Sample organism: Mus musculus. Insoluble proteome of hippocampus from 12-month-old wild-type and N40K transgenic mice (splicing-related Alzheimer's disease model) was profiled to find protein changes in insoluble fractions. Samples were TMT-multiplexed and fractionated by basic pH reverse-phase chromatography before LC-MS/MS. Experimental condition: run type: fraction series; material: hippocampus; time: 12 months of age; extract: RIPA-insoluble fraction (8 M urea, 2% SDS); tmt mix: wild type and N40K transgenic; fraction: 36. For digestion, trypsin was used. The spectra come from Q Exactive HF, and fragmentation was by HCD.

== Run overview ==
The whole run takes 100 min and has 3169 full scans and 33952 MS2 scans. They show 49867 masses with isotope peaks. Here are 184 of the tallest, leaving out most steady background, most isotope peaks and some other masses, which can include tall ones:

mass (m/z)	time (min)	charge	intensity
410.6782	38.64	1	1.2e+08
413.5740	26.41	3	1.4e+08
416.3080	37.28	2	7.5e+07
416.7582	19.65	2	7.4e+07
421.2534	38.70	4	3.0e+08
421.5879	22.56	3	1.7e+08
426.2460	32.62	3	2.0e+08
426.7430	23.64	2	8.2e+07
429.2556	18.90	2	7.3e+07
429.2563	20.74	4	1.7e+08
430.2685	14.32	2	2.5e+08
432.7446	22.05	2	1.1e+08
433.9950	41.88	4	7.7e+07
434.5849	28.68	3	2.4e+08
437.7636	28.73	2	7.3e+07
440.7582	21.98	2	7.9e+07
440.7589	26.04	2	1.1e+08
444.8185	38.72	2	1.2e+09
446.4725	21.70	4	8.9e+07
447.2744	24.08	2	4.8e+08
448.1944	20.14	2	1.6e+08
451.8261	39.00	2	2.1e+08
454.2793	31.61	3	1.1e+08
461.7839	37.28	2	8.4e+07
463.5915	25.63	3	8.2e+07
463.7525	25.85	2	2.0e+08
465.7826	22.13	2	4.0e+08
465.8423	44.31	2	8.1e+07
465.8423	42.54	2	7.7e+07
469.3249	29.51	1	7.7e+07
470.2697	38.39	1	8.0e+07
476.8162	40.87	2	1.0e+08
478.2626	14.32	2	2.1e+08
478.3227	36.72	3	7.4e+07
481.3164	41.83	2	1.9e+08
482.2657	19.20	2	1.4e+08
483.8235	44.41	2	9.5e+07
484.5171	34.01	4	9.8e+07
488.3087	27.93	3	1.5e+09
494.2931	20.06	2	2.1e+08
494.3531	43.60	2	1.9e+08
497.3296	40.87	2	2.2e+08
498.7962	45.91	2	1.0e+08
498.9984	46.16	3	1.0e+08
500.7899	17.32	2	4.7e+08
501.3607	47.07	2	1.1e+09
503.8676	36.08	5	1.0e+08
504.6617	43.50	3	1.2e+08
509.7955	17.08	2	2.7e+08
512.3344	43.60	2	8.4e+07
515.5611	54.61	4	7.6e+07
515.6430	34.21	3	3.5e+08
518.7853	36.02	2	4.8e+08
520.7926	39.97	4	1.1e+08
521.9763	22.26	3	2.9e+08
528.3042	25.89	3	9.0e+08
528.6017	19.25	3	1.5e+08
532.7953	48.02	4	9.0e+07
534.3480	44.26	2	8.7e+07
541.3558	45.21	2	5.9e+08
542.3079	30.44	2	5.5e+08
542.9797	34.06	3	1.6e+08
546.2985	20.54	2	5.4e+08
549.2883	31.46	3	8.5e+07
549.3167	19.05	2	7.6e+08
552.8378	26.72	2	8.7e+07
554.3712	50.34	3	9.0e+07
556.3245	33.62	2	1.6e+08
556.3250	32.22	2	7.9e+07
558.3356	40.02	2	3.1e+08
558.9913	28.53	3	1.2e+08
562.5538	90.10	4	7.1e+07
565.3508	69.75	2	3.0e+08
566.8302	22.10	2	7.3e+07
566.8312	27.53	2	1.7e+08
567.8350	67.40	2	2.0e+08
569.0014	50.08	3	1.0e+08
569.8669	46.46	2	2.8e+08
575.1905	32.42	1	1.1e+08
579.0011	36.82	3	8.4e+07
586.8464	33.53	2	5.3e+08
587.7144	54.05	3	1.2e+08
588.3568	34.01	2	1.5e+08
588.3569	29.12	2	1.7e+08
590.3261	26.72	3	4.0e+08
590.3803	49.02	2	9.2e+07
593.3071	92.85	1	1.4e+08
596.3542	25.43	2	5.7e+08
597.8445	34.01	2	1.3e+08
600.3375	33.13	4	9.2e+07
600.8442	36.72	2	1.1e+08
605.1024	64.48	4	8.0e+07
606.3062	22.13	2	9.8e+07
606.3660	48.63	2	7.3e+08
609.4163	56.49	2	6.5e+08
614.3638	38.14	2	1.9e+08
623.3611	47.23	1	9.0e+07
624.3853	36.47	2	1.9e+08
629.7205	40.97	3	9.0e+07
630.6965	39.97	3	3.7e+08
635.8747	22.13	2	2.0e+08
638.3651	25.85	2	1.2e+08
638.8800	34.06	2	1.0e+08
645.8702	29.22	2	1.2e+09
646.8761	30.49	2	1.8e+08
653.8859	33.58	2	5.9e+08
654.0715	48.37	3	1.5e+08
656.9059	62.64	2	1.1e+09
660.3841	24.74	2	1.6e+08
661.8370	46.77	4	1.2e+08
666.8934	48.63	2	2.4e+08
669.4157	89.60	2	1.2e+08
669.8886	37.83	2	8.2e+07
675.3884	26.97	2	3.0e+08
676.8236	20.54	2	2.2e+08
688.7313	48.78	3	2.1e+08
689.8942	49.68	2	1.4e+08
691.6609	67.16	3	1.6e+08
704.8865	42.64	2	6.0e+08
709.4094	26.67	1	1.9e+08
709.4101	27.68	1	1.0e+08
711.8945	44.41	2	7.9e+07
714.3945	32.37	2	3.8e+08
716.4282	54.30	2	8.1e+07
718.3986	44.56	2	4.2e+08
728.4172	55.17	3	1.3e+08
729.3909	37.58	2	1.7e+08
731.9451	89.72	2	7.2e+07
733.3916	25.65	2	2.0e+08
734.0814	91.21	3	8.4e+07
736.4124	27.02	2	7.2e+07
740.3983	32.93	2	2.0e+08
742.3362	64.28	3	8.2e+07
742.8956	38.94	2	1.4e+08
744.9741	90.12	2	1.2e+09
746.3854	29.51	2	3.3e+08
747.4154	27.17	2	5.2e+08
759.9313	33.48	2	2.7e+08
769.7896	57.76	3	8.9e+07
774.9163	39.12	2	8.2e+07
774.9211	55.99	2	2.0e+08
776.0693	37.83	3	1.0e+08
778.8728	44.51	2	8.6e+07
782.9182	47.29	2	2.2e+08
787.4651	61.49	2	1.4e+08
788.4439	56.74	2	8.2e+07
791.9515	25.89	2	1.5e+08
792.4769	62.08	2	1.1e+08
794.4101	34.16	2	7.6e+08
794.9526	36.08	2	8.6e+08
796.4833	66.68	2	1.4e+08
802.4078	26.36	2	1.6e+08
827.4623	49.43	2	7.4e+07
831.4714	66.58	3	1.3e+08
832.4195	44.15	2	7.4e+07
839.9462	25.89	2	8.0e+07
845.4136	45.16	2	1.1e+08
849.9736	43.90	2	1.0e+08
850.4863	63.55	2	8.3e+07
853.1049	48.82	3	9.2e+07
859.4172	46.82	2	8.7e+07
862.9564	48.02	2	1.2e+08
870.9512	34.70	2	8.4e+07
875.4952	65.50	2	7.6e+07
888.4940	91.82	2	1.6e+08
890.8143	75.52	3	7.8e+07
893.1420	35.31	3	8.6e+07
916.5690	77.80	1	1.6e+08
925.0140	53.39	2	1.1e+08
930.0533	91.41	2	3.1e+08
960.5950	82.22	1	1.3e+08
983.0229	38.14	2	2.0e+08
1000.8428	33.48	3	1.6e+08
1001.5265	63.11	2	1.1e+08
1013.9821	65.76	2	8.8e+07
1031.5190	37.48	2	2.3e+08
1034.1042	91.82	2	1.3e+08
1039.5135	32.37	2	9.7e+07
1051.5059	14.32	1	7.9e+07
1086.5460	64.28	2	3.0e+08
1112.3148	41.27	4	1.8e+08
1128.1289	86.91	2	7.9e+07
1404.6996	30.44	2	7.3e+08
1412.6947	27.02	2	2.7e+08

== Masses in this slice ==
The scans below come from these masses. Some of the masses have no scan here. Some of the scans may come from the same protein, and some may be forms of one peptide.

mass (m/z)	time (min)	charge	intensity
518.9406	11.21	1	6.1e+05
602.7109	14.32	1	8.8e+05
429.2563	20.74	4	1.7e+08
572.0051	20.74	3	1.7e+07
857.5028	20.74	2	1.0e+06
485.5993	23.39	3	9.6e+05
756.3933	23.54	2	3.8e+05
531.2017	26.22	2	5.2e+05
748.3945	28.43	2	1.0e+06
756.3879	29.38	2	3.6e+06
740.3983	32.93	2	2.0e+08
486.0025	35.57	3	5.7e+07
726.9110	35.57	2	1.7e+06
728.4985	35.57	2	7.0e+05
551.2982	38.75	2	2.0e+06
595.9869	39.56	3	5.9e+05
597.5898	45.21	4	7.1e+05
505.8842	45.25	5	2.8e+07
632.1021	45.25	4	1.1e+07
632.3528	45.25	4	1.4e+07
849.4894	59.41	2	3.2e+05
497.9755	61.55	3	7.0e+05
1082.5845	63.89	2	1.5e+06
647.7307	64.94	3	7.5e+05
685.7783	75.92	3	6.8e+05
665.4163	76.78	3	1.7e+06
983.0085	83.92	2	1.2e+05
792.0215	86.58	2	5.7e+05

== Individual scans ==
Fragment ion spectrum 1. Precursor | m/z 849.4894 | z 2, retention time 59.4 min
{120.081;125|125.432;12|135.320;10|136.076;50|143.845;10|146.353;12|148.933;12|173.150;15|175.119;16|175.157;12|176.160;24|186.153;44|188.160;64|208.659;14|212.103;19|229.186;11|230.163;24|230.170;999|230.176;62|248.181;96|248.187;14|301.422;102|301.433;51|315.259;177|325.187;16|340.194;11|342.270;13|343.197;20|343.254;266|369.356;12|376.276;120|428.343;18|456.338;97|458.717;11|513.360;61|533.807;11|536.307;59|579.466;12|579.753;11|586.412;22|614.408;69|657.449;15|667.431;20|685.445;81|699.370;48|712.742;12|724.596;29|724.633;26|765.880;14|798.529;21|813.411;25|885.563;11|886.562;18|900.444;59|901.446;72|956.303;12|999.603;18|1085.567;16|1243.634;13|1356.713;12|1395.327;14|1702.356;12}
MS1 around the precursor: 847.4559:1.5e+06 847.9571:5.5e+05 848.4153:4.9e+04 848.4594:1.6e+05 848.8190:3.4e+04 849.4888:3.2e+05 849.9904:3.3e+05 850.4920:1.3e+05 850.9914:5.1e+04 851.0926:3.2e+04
Suggested sequence: (tmt)-ILGTAISNYC(cam)K(tmt)
Certainty: 99%
Lower-ranked matches: nothing close
What each peak is: 376.28 = y(1); 536.31 = y(2); 699.37 = y(3); 813.41 = y(4); 900.44 = y(5); 343.25 = b(1); 456.34 = b(2); 513.36 = b(3); 614.41 = b(4); 685.45 = b(5); 798.53 = b(6); 885.56 = b(7); 999.60 = b(8); 667.43 = b(5)-H2O; 315.26 = a(1); 428.34 = a(2); 586.41 = a(4); 657.45 = a(5); 343.20 = internal LGTA; 136.08 = imm(Y); 230.17 = tag ion

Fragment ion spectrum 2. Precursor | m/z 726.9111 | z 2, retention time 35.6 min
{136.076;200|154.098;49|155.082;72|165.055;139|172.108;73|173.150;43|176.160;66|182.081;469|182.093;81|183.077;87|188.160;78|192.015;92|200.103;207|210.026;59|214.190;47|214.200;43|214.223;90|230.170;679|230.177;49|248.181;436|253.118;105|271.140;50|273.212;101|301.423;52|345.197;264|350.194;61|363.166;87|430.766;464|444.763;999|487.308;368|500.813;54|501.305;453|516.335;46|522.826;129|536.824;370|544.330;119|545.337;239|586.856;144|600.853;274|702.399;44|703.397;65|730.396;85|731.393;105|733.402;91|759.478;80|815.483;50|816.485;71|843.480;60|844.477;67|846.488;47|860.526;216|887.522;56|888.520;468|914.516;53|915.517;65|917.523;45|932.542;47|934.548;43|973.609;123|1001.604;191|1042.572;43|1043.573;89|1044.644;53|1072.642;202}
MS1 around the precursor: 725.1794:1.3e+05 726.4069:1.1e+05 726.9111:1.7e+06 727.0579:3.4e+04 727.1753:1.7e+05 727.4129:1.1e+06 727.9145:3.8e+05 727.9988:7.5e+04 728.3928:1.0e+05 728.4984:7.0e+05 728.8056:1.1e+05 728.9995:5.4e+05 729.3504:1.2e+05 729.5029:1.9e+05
Suggested sequence: (tmt)-DK(tmt)GEIAQAY
Certainty: 99%
Lower-ranked matches: nothing close
What each peak is: 182.08 = y(1); 253.12 = y(2); 345.20 = b(1); 759.48 = b(3); 888.52 = b(4); 444.76 = b(4)²⁺; 1001.60 = b(5); 501.31 = b(5)²⁺; 1072.64 = b(6); 536.82 = b(6)²⁺; 600.85 = b(7)²⁺; 363.17 = y(3)-H2O; 860.53 = a(4); 973.61 = a(5); 1044.64 = a(6); 172.11 = internal AQ-CO; 200.10 = internal AQ; 271.14 = internal AQA; 544.33 = internal K(tmt)GE; 136.08 = imm(Y); 230.17 = tag ion

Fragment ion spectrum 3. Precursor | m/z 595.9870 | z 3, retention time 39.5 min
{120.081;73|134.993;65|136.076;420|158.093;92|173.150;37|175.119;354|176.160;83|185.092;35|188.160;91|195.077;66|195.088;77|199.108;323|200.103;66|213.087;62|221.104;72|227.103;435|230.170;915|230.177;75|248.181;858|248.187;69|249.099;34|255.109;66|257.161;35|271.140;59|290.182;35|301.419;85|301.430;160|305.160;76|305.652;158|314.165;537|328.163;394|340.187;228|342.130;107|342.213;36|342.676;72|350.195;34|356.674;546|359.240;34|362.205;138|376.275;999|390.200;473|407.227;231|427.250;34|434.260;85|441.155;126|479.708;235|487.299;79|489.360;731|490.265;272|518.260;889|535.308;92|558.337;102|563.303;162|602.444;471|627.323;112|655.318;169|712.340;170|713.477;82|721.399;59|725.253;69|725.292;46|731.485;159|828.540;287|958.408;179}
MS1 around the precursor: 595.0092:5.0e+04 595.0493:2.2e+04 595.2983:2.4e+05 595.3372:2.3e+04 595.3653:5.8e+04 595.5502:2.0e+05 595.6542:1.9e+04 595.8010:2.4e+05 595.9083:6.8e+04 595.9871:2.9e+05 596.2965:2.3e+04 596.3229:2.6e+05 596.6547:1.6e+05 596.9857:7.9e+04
Suggested sequence: (tmt)-C(cam)QHGMDPELIK(tmt)
Certainty: 99%
Lower-ranked matches: nothing close
What each peak is: 376.28 = y(1); 489.36 = y(2); 602.44 = y(3); 731.49 = y(4); 828.54 = y(5); 390.20 = b(1); 518.26 = b(2); 655.32 = b(3); 328.16 = b(3)²⁺; 712.34 = b(4); 356.67 = b(4)²⁺; 958.41 = b(6); 479.71 = b(6)²⁺; 713.48 = y(4)-H2O; 362.21 = a(1); 490.27 = a(2); 627.32 = a(3); 185.09 = internal DP-CO; 195.09 = internal HG; 199.11 = internal PE-CO; 213.09 = internal DP; 227.10 = internal PE; 340.19 = internal PEL; 342.13 = internal DPE; 441.16 = internal HGMD; 230.17 = tag ion

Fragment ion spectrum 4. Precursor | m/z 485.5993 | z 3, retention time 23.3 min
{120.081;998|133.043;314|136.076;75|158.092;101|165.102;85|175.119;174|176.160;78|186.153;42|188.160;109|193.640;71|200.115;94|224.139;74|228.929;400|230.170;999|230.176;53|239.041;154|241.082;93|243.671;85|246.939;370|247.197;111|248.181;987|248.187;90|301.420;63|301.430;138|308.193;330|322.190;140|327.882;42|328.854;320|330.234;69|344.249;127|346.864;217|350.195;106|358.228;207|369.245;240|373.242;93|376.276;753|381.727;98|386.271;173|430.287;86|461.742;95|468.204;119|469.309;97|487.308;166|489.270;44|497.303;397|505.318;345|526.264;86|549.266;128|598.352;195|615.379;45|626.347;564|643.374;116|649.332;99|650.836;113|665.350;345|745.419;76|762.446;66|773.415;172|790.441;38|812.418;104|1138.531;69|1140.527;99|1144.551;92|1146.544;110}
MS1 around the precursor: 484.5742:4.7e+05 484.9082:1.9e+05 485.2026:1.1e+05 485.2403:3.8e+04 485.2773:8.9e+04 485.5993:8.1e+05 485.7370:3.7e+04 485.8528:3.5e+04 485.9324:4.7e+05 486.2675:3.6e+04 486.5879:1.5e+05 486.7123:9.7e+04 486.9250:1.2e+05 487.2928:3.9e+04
Suggested sequence: (tmt)-RQEFC(cam)EK(tmt)
Certainty: 99%
Lower-ranked matches: nothing close
What each peak is: 376.28 = y(1); 505.32 = y(2); 665.35 = y(3); 812.42 = y(4); 386.27 = b(1); 193.64 = b(1)²⁺; 643.37 = b(3); 322.19 = b(3)²⁺; 790.44 = b(4); 487.31 = y(2)-H2O; 497.30 = b(2)-NH3; 626.35 = b(3)-NH3; 773.42 = b(4)-NH3; 615.38 = a(3); 762.45 = a(4); 120.08 = imm(F); 133.04 = imm(C(cam)); 230.17 = tag ion

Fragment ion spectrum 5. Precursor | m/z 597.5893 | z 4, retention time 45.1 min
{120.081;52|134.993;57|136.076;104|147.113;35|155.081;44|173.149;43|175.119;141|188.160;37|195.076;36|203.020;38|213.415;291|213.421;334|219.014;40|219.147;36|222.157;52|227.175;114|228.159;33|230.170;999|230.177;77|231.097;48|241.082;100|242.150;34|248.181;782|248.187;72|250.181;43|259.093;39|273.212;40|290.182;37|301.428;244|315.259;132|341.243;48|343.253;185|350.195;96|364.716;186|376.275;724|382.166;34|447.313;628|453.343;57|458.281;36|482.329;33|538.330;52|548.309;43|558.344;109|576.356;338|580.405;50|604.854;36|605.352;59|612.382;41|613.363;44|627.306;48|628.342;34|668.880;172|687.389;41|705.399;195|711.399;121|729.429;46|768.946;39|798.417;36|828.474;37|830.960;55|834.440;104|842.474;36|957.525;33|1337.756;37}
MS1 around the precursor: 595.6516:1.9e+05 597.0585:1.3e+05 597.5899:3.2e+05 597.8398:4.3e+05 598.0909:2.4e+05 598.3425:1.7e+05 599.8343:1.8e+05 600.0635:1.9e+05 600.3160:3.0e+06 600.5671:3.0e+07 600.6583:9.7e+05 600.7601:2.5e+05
Suggested sequence: (tmt)-LRNDVERLQLSEEEAK(tmt)
Certainty: 99%
Lower-ranked matches: nothing close
What each peak is: 376.28 = y(1); 447.31 = y(2); 576.36 = y(3); 705.40 = y(4); 834.44 = y(5); 343.25 = b(1); 250.18 = b(2)²⁺; 364.72 = b(4)²⁺; 613.36 = b(8)²⁺; 558.34 = y(3)-H2O; 687.39 = y(4)-H2O; 482.33 = b(2)-NH3; 711.40 = b(4)-NH3; 548.31 = b(7)-NH3²⁺; 604.85 = b(8)-NH3²⁺; 668.88 = b(9)-NH3²⁺; 315.26 = a(1); 230.17 = tag ion

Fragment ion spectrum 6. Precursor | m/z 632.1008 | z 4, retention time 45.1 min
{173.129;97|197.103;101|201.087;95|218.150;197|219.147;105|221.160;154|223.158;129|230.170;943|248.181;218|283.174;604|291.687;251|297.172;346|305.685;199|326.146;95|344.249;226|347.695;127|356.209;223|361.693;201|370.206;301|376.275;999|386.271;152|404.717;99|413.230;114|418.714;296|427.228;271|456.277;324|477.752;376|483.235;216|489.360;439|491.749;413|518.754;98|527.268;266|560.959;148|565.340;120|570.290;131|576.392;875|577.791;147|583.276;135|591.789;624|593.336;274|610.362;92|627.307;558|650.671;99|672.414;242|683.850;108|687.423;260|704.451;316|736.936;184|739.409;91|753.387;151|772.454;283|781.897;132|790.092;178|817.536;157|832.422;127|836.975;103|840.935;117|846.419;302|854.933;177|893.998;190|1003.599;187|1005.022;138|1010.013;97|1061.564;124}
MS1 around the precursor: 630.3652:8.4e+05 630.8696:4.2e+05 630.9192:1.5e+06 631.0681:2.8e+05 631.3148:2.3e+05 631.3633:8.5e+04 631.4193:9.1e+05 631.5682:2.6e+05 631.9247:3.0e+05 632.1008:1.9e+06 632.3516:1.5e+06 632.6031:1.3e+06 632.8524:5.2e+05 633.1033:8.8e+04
Suggested sequence: (tmt)-RSHENEAEALRGEIQSLK(tmt)
Certainty: 99%
Lower-ranked matches: nothing close
What each peak is: 376.28 = y(1); 489.36 = y(2); 576.39 = y(3); 704.45 = y(4); 817.54 = y(5); 1003.60 = y(7); 672.41 = y(10)²⁺; 736.94 = y(11)²⁺; 772.45 = y(12)²⁺; 836.98 = y(13)²⁺; 894.00 = y(14)²⁺; 386.27 = b(1); 610.36 = b(3); 305.69 = b(3)²⁺; 739.41 = b(4); 370.21 = b(4)²⁺; 427.23 = b(5)²⁺; 491.75 = b(6)²⁺; 527.27 = b(7)²⁺; 591.79 = b(8)²⁺; 627.31 = b(9)²⁺; 683.85 = b(10)²⁺; 854.93 = b(13)²⁺; 570.29 = b(13)³⁺; 650.67 = b(15)³⁺; 687.42 = y(4)-NH3; 1061.56 = y(17)-H2O²⁺; 456.28 = b(2)-NH3; 593.34 = b(3)-NH3; 297.17 = b(3)-NH3²⁺; 361.69 = b(4)-NH3²⁺; 418.71 = b(5)-NH3²⁺; 483.24 = b(6)-NH3²⁺; 518.75 = b(7)-NH3²⁺; 583.28 = b(8)-NH3²⁺; 753.39 = b(11)-NH3²⁺; 781.90 = b(12)-NH3²⁺; 846.42 = b(13)-NH3²⁺; 1010.01 = b(16)-H2O²⁺; 201.09 = internal EA; 230.17 = tag ion

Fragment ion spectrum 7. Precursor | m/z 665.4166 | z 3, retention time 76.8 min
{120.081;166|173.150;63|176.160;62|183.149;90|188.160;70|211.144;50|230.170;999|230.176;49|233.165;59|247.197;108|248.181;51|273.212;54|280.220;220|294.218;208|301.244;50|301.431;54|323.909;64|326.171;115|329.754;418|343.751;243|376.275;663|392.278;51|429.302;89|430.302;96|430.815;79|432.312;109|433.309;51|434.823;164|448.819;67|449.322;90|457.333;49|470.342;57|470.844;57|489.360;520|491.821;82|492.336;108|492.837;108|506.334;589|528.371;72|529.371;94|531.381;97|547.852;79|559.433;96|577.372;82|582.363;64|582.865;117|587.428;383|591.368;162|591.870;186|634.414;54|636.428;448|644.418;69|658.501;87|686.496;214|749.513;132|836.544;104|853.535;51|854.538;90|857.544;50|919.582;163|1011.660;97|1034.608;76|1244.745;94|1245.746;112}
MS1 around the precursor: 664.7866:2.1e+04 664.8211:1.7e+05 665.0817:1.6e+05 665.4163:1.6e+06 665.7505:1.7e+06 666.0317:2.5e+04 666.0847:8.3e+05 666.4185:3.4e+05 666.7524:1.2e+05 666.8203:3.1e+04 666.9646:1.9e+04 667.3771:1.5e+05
Suggested sequence: (tmt)-K(tmt)VPLDM(ox)SLFLK(tmt)
Certainty: 99%
Lower-ranked matches: nothing close
What each peak is: 376.28 = y(1); 489.36 = y(2); 636.43 = y(3); 749.51 = y(4); 836.54 = y(5); 587.43 = b(1); 294.22 = b(1)²⁺; 686.50 = b(2); 343.75 = b(2)²⁺; 392.28 = b(3)²⁺; 448.82 = b(4)²⁺; 1011.66 = b(5); 506.33 = b(5)²⁺; 919.58 = y(6)-CH4SO; 1034.61 = y(7)-CH4SO; 1244.75 = y(9)-CH4SO; 559.43 = a(1); 658.50 = a(2); 183.15 = internal PL-CO; 211.14 = internal PL; 326.17 = internal PLD; 120.08 = imm(F); 230.17 = tag ion; 1245.75 = y(9)-CH4SO isotope

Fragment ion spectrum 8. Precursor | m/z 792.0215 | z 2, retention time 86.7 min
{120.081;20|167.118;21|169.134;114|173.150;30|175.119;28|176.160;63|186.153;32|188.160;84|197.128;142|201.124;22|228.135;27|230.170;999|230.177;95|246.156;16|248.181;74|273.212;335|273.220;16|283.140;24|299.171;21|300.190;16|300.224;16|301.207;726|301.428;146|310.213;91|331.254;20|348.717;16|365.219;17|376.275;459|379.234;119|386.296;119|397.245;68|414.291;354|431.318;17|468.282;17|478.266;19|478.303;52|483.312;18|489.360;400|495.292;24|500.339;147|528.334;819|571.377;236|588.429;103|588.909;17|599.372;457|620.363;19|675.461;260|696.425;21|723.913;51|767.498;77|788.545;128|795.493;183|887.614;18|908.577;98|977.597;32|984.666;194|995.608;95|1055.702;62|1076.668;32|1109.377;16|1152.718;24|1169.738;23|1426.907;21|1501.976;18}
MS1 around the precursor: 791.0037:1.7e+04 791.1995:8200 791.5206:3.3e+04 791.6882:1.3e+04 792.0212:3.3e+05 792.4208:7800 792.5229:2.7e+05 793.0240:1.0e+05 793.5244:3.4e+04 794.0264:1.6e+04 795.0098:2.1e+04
Suggested sequence: (tmt)-ALNAPVLSVLK(tmt)
Certainty: 99%
Lower-ranked matches: nothing close
What each peak is: 376.28 = y(1); 489.36 = y(2); 588.43 = y(3); 675.46 = y(4); 788.55 = y(5); 887.61 = y(6); 984.67 = y(7); 1055.70 = y(8); 1169.74 = y(9); 301.21 = b(1); 414.29 = b(2); 528.33 = b(3); 599.37 = b(4); 696.43 = b(5); 795.49 = b(6); 908.58 = b(7); 995.61 = b(8); 1152.72 = y(9)-NH3; 977.60 = b(8)-H2O; 1076.67 = b(9)-H2O; 273.21 = a(1); 386.30 = a(2); 500.34 = a(3); 571.38 = a(4); 767.50 = a(6); 169.13 = internal PV-CO; 197.13 = internal PV; 201.12 = internal LS; 228.14 = internal LN; 283.14 = internal NAP; 299.17 = internal LNA; 300.19 = internal VLS; 310.21 = internal PVL; 397.25 = internal PVLS; 230.17 = tag ion

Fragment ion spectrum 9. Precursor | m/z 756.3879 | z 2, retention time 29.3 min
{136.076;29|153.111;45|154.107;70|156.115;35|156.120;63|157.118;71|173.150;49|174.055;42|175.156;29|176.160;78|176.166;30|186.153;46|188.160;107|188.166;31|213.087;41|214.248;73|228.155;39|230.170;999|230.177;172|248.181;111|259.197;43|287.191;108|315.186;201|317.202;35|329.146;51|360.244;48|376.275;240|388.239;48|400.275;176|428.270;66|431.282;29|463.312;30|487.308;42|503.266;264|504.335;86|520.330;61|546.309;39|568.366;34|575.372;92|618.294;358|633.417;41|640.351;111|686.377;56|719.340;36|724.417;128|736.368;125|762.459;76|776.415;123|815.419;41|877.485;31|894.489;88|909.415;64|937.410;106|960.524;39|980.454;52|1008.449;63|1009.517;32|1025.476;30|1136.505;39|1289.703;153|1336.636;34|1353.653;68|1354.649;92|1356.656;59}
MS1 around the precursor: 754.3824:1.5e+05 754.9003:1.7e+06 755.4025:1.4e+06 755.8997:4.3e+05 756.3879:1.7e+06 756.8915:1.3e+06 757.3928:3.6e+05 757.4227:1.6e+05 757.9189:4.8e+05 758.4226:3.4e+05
Suggested sequence: (tmt)-GTDDTW(diox)AQK(tmt)
Certainty: 90%
Lower-ranked matches: nothing close
What each peak is: 376.28 = y(1); 504.34 = y(2); 575.37 = y(3); 894.49 = y(5); 1009.52 = y(6); 287.19 = b(1); 388.24 = b(2); 503.27 = b(3); 618.29 = b(4); 719.34 = b(5); 937.41 = b(6); 1008.45 = b(7); 1136.51 = b(8); 487.31 = y(2)-NH3; 776.42 = y(4)-NH3; 259.20 = a(1); 360.24 = a(2); 909.42 = a(6); 980.45 = a(7); 230.17 = tag ion

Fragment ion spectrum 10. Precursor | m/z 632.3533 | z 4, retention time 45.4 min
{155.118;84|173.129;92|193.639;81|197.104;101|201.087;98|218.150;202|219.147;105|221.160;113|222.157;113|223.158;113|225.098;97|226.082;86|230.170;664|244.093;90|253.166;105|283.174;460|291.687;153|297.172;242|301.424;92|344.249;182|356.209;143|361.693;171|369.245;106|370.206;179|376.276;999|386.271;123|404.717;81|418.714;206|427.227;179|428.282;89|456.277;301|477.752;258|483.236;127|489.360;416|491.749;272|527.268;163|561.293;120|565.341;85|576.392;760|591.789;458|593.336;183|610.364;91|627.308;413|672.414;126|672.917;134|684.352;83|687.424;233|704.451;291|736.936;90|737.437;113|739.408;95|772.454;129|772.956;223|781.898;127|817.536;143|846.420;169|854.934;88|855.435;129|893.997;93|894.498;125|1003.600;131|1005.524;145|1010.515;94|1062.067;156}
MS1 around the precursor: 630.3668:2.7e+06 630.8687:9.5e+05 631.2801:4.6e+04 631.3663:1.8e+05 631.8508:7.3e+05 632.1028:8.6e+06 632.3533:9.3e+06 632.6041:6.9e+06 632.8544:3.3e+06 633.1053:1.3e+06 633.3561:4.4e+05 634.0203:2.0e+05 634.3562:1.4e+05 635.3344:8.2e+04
Suggested sequence: (tmt)-RSHENEAEALRGEIQSLK(tmt) with an M+1 precursor
Certainty: 99%
Lower-ranked matches: nothing close
What each peak is: 376.28 = y(1); 489.36 = y(2); 576.39 = y(3); 704.45 = y(4); 817.54 = y(5); 1003.60 = y(7); 672.41 = y(10)²⁺; 736.94 = y(11)²⁺; 772.45 = y(12)²⁺; 894.00 = y(14)²⁺; 386.27 = b(1); 193.64 = b(1)²⁺; 610.36 = b(3); 739.41 = b(4); 370.21 = b(4)²⁺; 427.23 = b(5)²⁺; 491.75 = b(6)²⁺; 527.27 = b(7)²⁺; 591.79 = b(8)²⁺; 627.31 = b(9)²⁺; 854.93 = b(13)²⁺; 687.42 = y(4)-NH3; 456.28 = b(2)-NH3; 593.34 = b(3)-NH3; 297.17 = b(3)-NH3²⁺; 361.69 = b(4)-NH3²⁺; 418.71 = b(5)-NH3²⁺; 483.24 = b(6)-NH3²⁺; 781.90 = b(12)-NH3²⁺; 846.42 = b(13)-NH3²⁺; 1010.52 = b(16)-NH3²⁺; 197.10 = internal SH-CO; 201.09 = internal EA; 225.10 = internal SH; 226.08 = internal EN-H2O; 244.09 = internal EN; 230.17 = tag ion; 672.92 = y(10)²⁺ isotope; 737.44 = y(11)²⁺ isotope; 772.96 = y(12)²⁺ isotope; 855.44 = b(13)²⁺ isotope; 894.50 = y(14)²⁺ isotope

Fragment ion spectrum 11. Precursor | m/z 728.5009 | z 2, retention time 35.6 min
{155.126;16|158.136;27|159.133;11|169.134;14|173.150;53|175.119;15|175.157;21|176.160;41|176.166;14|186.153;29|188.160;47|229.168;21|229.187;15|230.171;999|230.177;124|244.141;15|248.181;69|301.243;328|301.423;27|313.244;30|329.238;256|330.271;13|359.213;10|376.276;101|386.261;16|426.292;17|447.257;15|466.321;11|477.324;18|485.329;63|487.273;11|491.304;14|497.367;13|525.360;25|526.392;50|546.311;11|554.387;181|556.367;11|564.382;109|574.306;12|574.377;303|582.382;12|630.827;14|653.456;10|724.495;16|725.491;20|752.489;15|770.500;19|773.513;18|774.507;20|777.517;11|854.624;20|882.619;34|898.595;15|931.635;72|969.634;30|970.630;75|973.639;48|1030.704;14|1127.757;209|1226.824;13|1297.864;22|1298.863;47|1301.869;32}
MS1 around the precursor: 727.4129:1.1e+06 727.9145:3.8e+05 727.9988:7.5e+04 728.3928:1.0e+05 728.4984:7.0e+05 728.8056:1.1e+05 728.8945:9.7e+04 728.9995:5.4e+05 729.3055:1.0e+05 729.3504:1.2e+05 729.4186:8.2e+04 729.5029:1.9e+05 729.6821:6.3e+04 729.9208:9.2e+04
Suggested sequence: (tmt)-VPVK(tmt)PTK(tmt)
Certainty: 99%
Lower-ranked matches: nothing close
What each peak is: 376.28 = y(1); 477.32 = y(2); 574.38 = y(3); 931.64 = y(4); 466.32 = y(4)²⁺; 1030.70 = y(5); 1127.76 = y(6); 564.38 = y(6)²⁺; 329.24 = b(1); 426.29 = b(2); 525.36 = b(3); 882.62 = b(4); 556.37 = y(3)-H2O; 301.24 = a(1); 497.37 = a(3); 854.62 = a(4); 554.39 = internal PVK(tmt); 752.49 = internal PVK(tmt)PT; 230.17 = tag ion

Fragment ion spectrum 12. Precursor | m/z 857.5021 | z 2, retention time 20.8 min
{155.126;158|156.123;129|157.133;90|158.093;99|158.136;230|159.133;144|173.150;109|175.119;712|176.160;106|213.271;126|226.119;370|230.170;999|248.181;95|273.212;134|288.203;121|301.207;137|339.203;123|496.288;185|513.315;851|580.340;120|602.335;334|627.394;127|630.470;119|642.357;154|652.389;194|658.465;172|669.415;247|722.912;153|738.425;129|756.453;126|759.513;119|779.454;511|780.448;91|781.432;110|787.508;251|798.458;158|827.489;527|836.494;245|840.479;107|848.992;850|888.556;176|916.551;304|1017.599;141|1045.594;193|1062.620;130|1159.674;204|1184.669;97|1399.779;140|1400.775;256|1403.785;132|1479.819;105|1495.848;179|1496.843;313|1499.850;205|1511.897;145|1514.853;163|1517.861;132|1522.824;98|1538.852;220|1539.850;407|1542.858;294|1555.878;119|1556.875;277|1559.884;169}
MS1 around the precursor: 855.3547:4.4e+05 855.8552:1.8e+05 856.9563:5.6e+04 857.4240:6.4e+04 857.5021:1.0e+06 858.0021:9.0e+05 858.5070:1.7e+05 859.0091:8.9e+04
Suggested sequence: (tmt)-AK(tmt)EEERPQIR
Certainty: 99%
Lower-ranked matches: nothing close
What each peak is: 175.12 = y(1); 288.20 = y(2); 513.32 = y(4); 669.42 = y(5); 798.46 = y(6); 301.21 = b(1); 658.47 = b(2); 787.51 = b(3); 916.55 = b(4); 1045.59 = b(5); 158.09 = y(1)-NH3; 496.29 = y(4)-NH3; 652.39 = y(5)-NH3; 780.45 = y(6)-H2O; 781.43 = y(6)-NH3; 1184.67 = b(6)-NH3; 273.21 = a(1); 630.47 = a(2); 759.51 = a(3); 888.56 = a(4); 1017.60 = a(5); 848.99 = precursor-NH3²⁺; 339.20 = internal PQI; 230.17 = tag ion

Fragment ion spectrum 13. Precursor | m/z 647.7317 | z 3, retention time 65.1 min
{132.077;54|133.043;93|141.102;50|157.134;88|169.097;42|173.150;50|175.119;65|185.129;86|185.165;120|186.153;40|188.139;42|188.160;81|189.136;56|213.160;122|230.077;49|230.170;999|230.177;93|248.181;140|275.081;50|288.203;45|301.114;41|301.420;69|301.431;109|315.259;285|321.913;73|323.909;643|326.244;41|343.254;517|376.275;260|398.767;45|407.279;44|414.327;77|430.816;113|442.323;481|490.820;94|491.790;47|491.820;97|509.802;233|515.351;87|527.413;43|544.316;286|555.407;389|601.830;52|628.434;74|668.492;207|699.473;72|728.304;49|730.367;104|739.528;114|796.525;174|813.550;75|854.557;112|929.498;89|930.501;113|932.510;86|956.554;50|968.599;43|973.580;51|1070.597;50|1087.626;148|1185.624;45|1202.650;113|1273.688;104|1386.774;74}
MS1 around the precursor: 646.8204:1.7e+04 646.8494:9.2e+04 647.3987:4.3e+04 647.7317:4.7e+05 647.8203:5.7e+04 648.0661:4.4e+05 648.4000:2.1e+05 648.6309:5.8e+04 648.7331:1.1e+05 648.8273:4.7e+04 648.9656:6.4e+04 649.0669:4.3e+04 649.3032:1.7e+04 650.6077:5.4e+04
Suggested sequence: (tmt)-LVILAN(deam)NC(cam)PALRK(tmt)
Certainty: 99%
Lower-ranked matches: nothing close
What each peak is: 376.28 = y(1); 813.55 = y(5); 407.28 = y(5)²⁺; 973.58 = y(6); 1087.63 = y(7); 544.32 = y(7)²⁺; 1202.65 = y(8); 601.83 = y(8)²⁺; 1273.69 = y(9); 1386.77 = y(10); 343.25 = b(1); 442.32 = b(2); 555.41 = b(3); 668.49 = b(4); 739.53 = b(5); 854.56 = b(6); 968.60 = b(7); 515.35 = y(2)-NH3; 628.43 = y(3)-NH3; 699.47 = y(4)-NH3; 796.53 = y(5)-NH3; 398.77 = y(5)-NH3²⁺; 956.55 = y(6)-NH3; 1070.60 = y(7)-NH3; 1185.62 = y(8)-NH3; 315.26 = a(1); 414.33 = a(2); 527.41 = a(3); 141.10 = internal PA-CO; 157.13 = internal LA-CO; 169.10 = internal PA; 185.13 = internal LA; 185.17 = internal VI-CO; 213.16 = internal VI; 230.08 = internal N(deam)N; 275.08 = internal NC(cam); 301.11 = internal AN(deam)N; 326.24 = internal VIL; 133.04 = imm(C(cam)); 230.17 = tag ion

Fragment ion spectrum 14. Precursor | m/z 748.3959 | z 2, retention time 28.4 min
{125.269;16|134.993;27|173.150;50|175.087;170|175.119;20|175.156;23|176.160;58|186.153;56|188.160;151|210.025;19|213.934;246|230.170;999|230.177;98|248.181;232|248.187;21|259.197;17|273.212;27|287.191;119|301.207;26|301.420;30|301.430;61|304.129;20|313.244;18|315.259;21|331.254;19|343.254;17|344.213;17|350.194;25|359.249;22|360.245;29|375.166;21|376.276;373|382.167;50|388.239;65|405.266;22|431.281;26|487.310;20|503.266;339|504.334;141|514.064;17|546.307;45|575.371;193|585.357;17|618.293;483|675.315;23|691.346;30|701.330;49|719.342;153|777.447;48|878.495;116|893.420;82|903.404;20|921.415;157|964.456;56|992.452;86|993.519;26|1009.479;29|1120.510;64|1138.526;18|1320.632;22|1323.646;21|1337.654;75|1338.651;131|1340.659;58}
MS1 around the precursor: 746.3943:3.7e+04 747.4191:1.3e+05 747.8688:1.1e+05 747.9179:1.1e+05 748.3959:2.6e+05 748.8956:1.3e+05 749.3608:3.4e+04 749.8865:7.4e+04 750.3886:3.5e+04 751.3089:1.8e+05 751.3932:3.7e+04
Against scan 9, this peptide measures about 15.98 Da lighter. The peaks in common include scan 9's b(1), b(2), b(3), b(4), b(5), y(1), y(2) and y(3). Shifted by that mass: scan 9's b(6) to 921.42, b(7) to 992.45, b(8) to 1120.51, y(5) to 878.50, y(6) to 993.52.
Suggested sequence: (tmt)-GTDDTW(ox)AQK(tmt)
Certainty: 90%
Lower-ranked matches: nothing close
What each peak is: 376.28 = y(1); 504.33 = y(2); 575.37 = y(3); 777.45 = y(4); 878.50 = y(5); 993.52 = y(6); 287.19 = b(1); 388.24 = b(2); 503.27 = b(3); 618.29 = b(4); 719.34 = b(5); 921.42 = b(6); 992.45 = b(7); 1120.51 = b(8); 359.25 = y(1)-NH3; 487.31 = y(2)-NH3; 701.33 = b(5)-H2O; 903.40 = b(6)-H2O; 259.20 = a(1); 360.25 = a(2); 691.35 = a(5); 893.42 = a(6); 964.46 = a(7); 304.13 = internal TW(ox); 375.17 = internal TW(ox)A; 230.17 = tag ion

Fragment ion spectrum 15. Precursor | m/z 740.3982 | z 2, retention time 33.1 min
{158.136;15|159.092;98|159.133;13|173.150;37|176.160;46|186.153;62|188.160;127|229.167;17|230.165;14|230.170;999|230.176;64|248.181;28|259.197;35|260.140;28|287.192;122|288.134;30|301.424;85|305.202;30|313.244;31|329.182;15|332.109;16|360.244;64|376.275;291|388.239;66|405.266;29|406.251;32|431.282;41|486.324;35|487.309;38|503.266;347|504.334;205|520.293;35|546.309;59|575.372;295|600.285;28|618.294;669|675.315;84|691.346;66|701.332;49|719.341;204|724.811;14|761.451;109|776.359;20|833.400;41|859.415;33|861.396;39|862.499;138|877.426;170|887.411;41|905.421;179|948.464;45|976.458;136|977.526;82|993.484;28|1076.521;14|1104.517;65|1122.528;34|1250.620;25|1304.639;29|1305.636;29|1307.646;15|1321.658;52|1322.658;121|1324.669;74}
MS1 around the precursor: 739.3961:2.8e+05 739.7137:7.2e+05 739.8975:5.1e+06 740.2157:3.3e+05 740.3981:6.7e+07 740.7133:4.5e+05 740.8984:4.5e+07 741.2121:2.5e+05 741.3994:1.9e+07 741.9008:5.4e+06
Against scan 14, this peptide measures about 16.00 Da lighter. Recurring here: that scan's b(1), b(2), b(3), b(4), b(5), y(1), y(2) and y(3). Moved by the same mass: that scan's b(6) to 905.42, b(7) to 976.46, b(8) to 1104.52, y(4) to 761.45, y(5) to 862.50.
Suggested sequence: (tmt)-GTDDTWAQK(tmt)
Certainty: 99%
Lower-ranked matches: nothing close
What each peak is: 376.28 = y(1); 504.33 = y(2); 575.37 = y(3); 761.45 = y(4); 862.50 = y(5); 977.53 = y(6); 287.19 = b(1); 388.24 = b(2); 503.27 = b(3); 618.29 = b(4); 719.34 = b(5); 905.42 = b(6); 976.46 = b(7); 1104.52 = b(8); 486.32 = y(2)-H2O; 487.31 = y(2)-NH3; 600.29 = b(4)-H2O; 701.33 = b(5)-H2O; 887.41 = b(6)-H2O; 259.20 = a(1); 360.24 = a(2); 691.35 = a(5); 877.43 = a(6); 948.46 = a(7); 1076.52 = a(8); 260.14 = internal TW-CO; 288.13 = internal TW; 332.11 = internal TDD; 159.09 = imm(W); 230.17 = tag ion

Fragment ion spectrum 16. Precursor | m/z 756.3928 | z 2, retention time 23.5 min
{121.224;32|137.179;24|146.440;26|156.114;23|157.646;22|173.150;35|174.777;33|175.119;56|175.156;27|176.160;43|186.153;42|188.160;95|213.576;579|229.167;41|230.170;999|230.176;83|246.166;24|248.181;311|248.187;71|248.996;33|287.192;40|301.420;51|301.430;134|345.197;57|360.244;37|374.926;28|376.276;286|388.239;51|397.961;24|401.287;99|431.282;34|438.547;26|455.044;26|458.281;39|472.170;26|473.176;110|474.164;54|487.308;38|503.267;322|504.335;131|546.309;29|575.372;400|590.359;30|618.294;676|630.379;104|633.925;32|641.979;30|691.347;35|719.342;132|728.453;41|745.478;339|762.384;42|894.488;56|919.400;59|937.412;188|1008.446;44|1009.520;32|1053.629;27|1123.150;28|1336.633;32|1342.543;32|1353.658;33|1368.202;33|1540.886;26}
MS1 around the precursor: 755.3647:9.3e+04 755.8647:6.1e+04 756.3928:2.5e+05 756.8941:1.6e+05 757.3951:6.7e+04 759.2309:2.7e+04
Same precursor as scan 9, but 6 min earlier. Recurring here: that scan's b(5), b(6), b(7), y(1), y(2), y(3), y(5) and y(6).
Suggested sequence: (tmt)-GTDDTW(diox)AQK(tmt)
Certainty: 90%
Lower-ranked matches: nothing close
What each peak is: 376.28 = y(1); 504.34 = y(2); 575.37 = y(3); 894.49 = y(5); 1009.52 = y(6); 287.19 = b(1); 388.24 = b(2); 503.27 = b(3); 618.29 = b(4); 719.34 = b(5); 937.41 = b(6); 1008.45 = b(7); 487.31 = y(2)-NH3; 919.40 = b(6)-H2O; 360.24 = a(2); 691.35 = a(5); 230.17 = tag ion

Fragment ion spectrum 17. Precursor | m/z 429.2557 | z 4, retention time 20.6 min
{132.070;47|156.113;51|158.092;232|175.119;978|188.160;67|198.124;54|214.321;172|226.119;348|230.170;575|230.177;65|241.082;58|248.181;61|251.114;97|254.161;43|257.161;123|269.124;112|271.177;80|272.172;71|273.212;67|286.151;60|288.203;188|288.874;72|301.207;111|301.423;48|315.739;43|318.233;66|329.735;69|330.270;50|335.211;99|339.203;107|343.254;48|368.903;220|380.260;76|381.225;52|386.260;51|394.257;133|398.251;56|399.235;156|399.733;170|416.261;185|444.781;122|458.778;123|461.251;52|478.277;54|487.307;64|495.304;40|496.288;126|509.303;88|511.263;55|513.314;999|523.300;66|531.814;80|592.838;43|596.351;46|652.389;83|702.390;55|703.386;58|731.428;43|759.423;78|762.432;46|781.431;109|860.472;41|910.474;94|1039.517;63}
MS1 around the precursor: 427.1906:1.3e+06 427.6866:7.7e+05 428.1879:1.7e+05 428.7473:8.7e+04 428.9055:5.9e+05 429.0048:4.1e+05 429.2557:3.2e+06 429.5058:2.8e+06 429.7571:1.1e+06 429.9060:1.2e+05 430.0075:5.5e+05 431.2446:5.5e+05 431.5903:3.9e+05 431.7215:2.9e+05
Same neutral mass as scan 12, in a different charge state and at about the same time. Shared peaks include that scan's b(1), y(1), y(2) and y(4).
Suggested sequence: (tmt)-AK(tmt)EEERPQIR
Certainty: 99%
Lower-ranked matches: nothing close
What each peak is: 175.12 = y(1); 288.20 = y(2); 416.26 = y(3); 513.31 = y(4); 257.16 = y(4)²⁺; 335.21 = y(5)²⁺; 399.73 = y(6)²⁺; 301.21 = b(1); 329.74 = b(2)²⁺; 394.26 = b(3)²⁺; 458.78 = b(4)²⁺; 523.30 = b(5)²⁺; 158.09 = y(1)-NH3; 271.18 = y(2)-NH3; 398.25 = y(3)-H2O; 399.24 = y(3)-NH3; 495.30 = y(4)-H2O; 496.29 = y(4)-NH3; 652.39 = y(5)-NH3; 781.43 = y(6)-NH3; 910.47 = y(7)-NH3; 1039.52 = y(8)-NH3; 592.84 = b(6)-NH3²⁺; 273.21 = a(1); 198.12 = internal PQ-CO; 226.12 = internal PQ; 254.16 = internal RP; 286.15 = internal ER; 339.20 = internal PQI; 487.31 = internal K(tmt)E; 511.26 = internal ERPQ; 230.17 = tag ion

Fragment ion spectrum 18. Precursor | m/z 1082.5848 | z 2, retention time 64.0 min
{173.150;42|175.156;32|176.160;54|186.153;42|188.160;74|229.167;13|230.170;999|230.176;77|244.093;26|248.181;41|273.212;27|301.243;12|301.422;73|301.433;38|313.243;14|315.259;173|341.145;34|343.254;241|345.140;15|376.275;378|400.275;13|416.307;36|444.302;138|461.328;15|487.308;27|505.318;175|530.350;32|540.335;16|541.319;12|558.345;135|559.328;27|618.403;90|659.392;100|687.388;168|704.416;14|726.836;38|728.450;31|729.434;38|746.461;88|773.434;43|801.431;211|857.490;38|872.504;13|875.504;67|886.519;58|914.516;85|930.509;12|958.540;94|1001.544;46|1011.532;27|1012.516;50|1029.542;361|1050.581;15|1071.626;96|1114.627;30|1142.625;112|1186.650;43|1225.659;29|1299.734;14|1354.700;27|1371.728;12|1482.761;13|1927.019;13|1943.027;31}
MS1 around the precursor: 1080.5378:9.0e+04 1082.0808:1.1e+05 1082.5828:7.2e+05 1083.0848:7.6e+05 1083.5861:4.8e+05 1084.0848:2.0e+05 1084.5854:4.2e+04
Suggested sequence: (tmt)-LTNENLDLM(ox)EQLEK(tmt)
Certainty: 99%
Lower-ranked matches: nothing close
What each peak is: 376.28 = y(1); 505.32 = y(2); 618.40 = y(3); 746.46 = y(4); 875.50 = y(5); 343.25 = b(1); 444.30 = b(2); 558.35 = b(3); 687.39 = b(4); 801.43 = b(5); 914.52 = b(6); 1029.54 = b(7); 1142.63 = b(8); 487.31 = y(2)-H2O; 728.45 = y(4)-H2O; 729.43 = y(4)-NH3; 857.49 = y(5)-H2O; 958.54 = y(6)-CH4SO; 1071.63 = y(7)-CH4SO; 1186.65 = y(8)-CH4SO; 1299.73 = y(9)-CH4SO; 540.34 = b(3)-H2O; 541.32 = b(3)-NH3; 1011.53 = b(7)-H2O; 1012.52 = b(7)-NH3; 1225.66 = b(9)-CH4SO; 1354.70 = b(10)-CH4SO; 1482.76 = b(11)-CH4SO; 315.26 = a(1); 416.31 = a(2); 530.35 = a(3); 659.39 = a(4); 773.43 = a(5); 886.52 = a(6); 1001.54 = a(7); 1114.63 = a(8); 1050.58 = precursor-CH4SO²⁺; 244.09 = internal NE; 345.14 = internal TNE; 230.17 = tag ion

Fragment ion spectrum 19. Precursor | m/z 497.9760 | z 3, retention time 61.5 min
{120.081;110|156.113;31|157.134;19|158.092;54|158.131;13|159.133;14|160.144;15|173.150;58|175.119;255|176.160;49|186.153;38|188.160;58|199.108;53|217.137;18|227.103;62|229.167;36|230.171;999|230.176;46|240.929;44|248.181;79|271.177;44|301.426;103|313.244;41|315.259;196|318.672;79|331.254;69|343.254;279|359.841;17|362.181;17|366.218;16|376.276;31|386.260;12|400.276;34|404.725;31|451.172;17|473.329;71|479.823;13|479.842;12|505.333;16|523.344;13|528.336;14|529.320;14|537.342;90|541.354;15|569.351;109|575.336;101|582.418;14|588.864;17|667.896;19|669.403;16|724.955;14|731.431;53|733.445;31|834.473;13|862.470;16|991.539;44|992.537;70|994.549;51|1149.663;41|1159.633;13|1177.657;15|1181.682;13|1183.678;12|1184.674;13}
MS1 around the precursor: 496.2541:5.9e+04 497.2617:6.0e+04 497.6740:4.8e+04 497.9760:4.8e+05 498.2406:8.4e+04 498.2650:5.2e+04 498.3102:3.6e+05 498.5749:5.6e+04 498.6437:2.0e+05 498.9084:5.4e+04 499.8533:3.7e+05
Suggested sequence: (tmt)-LPEFK(tmt)MLR
Certainty: 95%
Lower-ranked matches: nothing close
What each peak is: 175.12 = y(1); 1149.66 = y(7); 575.34 = y(7)²⁺; 343.25 = b(1); 569.35 = b(3); 537.34 = b(5)²⁺; 158.09 = y(1)-NH3; 271.18 = y(2)-NH3; 528.34 = b(5)-H2O²⁺; 315.26 = a(1); 541.35 = a(3); 731.43 = internal PEFK(tmt); 862.47 = internal PEFK(tmt)M; 120.08 = imm(F); 230.17 = tag ion

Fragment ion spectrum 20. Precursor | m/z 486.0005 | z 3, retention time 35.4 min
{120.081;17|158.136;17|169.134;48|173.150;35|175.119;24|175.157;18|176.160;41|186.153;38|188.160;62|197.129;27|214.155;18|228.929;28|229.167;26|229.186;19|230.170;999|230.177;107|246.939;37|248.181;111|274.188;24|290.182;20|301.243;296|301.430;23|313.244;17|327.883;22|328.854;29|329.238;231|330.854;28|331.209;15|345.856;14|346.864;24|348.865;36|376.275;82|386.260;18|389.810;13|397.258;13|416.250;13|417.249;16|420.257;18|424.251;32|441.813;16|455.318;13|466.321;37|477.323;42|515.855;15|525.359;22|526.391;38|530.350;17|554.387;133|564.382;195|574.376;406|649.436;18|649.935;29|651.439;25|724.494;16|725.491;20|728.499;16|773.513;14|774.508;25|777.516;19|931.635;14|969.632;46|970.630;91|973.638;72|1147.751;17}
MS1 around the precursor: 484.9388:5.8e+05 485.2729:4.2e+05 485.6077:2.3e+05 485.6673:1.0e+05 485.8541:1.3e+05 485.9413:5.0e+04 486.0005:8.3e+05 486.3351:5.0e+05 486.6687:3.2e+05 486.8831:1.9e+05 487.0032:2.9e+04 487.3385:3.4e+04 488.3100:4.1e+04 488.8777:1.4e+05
The same neutral mass as scan 11, at another charge and at about the same time. Recurring here: scan 11's b(1), b(3), y(1), y(2), y(3), y(4), y(4)²⁺ and y(6)²⁺.
Suggested sequence: (tmt)-VPVK(tmt)PTK(tmt)
Certainty: 99%
Lower-ranked matches: nothing close
What each peak is: 376.28 = y(1); 477.32 = y(2); 574.38 = y(3); 931.64 = y(4); 466.32 = y(4)²⁺; 515.86 = y(5)²⁺; 564.38 = y(6)²⁺; 329.24 = b(1); 525.36 = b(3); 441.81 = b(4)²⁺; 301.24 = a(1); 728.50 = precursor²⁺; 554.39 = internal PVK(tmt); 651.44 = internal PVK(tmt)P; 230.17 = tag ion

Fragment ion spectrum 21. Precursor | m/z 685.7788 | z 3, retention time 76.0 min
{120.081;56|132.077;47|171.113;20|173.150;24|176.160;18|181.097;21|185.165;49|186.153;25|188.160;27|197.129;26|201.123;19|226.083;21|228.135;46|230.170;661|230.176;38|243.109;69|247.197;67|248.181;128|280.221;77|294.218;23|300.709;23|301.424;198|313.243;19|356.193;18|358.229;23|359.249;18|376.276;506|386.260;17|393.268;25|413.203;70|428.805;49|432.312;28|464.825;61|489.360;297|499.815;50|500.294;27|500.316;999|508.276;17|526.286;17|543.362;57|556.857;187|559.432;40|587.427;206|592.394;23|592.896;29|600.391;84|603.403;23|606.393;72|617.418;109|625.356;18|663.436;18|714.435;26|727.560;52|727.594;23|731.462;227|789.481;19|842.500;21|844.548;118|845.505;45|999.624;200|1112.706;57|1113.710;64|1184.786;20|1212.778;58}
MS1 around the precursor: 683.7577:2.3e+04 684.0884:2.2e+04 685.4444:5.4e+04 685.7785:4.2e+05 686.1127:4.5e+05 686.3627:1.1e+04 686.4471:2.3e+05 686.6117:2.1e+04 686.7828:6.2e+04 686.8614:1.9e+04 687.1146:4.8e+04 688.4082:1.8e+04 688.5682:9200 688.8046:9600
Suggested sequence: (tmt)-K(tmt)PTVDLVINQLK(tmt)
Certainty: 99%
Lower-ranked matches: nothing close
What each peak is: 376.28 = y(1); 489.36 = y(2); 617.42 = y(3); 731.46 = y(4); 844.55 = y(5); 587.43 = b(1); 294.22 = b(1)²⁺; 393.27 = b(3)²⁺; 999.62 = b(5); 500.32 = b(5)²⁺; 1112.71 = b(6); 556.86 = b(6)²⁺; 606.39 = b(7)²⁺; 359.25 = y(1)-NH3; 600.39 = y(3)-NH3; 714.44 = y(4)-NH3; 559.43 = a(1); 201.12 = internal TV; 228.14 = internal IN; 243.11 = internal NQ; 356.19 = internal INQ; 413.20 = internal PTVD; 526.29 = internal PTVDL; 625.36 = internal PTVDLV; 230.17 = tag ion; 1113.71 = b(6) isotope

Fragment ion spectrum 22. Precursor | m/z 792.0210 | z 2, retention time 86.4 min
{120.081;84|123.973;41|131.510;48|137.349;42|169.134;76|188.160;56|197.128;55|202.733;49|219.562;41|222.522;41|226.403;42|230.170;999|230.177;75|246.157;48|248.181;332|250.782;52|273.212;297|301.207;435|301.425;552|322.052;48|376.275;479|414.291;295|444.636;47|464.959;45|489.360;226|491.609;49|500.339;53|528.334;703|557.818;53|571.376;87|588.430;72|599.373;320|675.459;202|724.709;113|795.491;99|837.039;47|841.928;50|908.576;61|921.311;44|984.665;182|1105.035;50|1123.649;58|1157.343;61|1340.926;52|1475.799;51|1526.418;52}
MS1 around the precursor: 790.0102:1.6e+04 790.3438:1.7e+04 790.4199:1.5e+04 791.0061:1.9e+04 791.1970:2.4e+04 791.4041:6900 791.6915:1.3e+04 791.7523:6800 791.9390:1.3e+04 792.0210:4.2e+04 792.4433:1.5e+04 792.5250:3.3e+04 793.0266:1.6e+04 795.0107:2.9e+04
Same precursor as scan 8 and at about the same time. The peaks in common include that scan's b(4), b(6), b(7), y(1), y(2), y(3), y(4) and y(7).
Suggested sequence: (tmt)-ALNAPVLSVLK(tmt)
Certainty: 99%
Lower-ranked matches: nothing close
What each peak is: 376.28 = y(1); 489.36 = y(2); 588.43 = y(3); 675.46 = y(4); 984.67 = y(7); 301.21 = b(1); 414.29 = b(2); 528.33 = b(3); 599.37 = b(4); 795.49 = b(6); 908.58 = b(7); 273.21 = a(1); 500.34 = a(3); 571.38 = a(4); 169.13 = internal PV-CO; 197.13 = internal PV; 230.17 = tag ion

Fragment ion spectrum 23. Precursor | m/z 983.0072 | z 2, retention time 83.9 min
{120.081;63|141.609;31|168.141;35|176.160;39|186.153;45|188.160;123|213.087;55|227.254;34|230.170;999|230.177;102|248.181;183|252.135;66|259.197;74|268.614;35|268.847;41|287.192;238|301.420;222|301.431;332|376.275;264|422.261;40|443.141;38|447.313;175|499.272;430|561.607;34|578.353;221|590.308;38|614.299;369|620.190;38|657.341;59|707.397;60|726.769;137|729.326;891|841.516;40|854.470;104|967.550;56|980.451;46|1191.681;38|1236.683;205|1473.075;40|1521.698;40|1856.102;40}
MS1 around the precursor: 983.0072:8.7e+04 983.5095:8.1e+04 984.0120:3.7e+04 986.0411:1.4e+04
Suggested sequence: (tmt)-GPDDDPATLFEMAK(tmt)
Certainty: 99%
Lower-ranked matches: nothing close
What each peak is: 376.28 = y(1); 447.31 = y(2); 578.35 = y(3); 707.40 = y(4); 854.47 = y(5); 967.55 = y(6); 1236.68 = y(9); 287.19 = b(1); 499.27 = b(3); 614.30 = b(4); 729.33 = b(5); 980.45 = b(8)-H2O; 259.20 = a(1); 213.09 = internal PD; 443.14 = internal PDDD; 120.08 = imm(F); 230.17 = tag ion

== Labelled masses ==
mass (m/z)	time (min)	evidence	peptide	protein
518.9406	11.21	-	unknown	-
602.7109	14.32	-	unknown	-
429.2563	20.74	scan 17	(tmt)-AK(tmt)EEERPQIR	Myo5a
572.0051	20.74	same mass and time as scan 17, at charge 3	(tmt)-AK(tmt)EEERPQIR	Myo5a
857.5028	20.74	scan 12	(tmt)-AK(tmt)EEERPQIR	Myo5a
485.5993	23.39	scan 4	(tmt)-RQEFC(cam)EK(tmt)	Sacs
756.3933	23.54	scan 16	(tmt)-GTDDTW(diox)AQK(tmt)	Myo5a
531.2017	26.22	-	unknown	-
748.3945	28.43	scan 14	(tmt)-GTDDTW(ox)AQK(tmt)	Myo5a
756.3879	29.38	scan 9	(tmt)-GTDDTW(diox)AQK(tmt)	Myo5a
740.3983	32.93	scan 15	(tmt)-GTDDTWAQK(tmt)	Myo5a
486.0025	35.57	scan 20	(tmt)-VPVK(tmt)PTK(tmt)	Myo5a
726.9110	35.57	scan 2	(tmt)-DK(tmt)GEIAQAY	Myo5a
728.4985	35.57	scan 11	(tmt)-VPVK(tmt)PTK(tmt)	Myo5a
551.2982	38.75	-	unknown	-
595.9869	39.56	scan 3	(tmt)-C(cam)QHGMDPELIK(tmt)	Myo5a
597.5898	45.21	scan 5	(tmt)-LRNDVERLQLSEEEAK(tmt)	Myo5a
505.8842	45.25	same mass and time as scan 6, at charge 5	(tmt)-RSHENEAEALRGEIQSLK(tmt)	Myo5a
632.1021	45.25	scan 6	(tmt)-RSHENEAEALRGEIQSLK(tmt)	Myo5a
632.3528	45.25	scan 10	(tmt)-RSHENEAEALRGEIQSLK(tmt) with an M+1 precursor	Myo5a
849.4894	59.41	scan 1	(tmt)-ILGTAISNYC(cam)K(tmt)	Sacs
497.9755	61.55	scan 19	(tmt)-LPEFK(tmt)MLR	Myo5a
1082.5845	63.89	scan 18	(tmt)-LTNENLDLM(ox)EQLEK(tmt)	a variant or close relative of Myo5a
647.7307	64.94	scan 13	(tmt)-LVILAN(deam)NC(cam)PALRK(tmt)	Rpl30
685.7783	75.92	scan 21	(tmt)-K(tmt)PTVDLVINQLK(tmt)	Sacs
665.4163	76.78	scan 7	(tmt)-K(tmt)VPLDM(ox)SLFLK(tmt)	Myo5a
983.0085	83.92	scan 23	(tmt)-GPDDDPATLFEMAK(tmt)	Sacs
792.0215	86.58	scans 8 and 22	(tmt)-ALNAPVLSVLK(tmt)	Sacs

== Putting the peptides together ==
- Scans 1, 4, 8, 21, 22 and 23: 5 peptides of Sacsin (Sacs, Q9JLC8). These scans cover residues 351-361, 1725-1735, 1786-1799, 2289-2300 and 2442-2448 of its 4582 residues.
- Scans 2, 3, 5, 6, 7, 9, 10, 11, 12, 14, 15, 16, 17, 18, 19 and 20: 10 peptides of Unconventional myosin-Va (Myo5a, Q99104) or of its close relatives.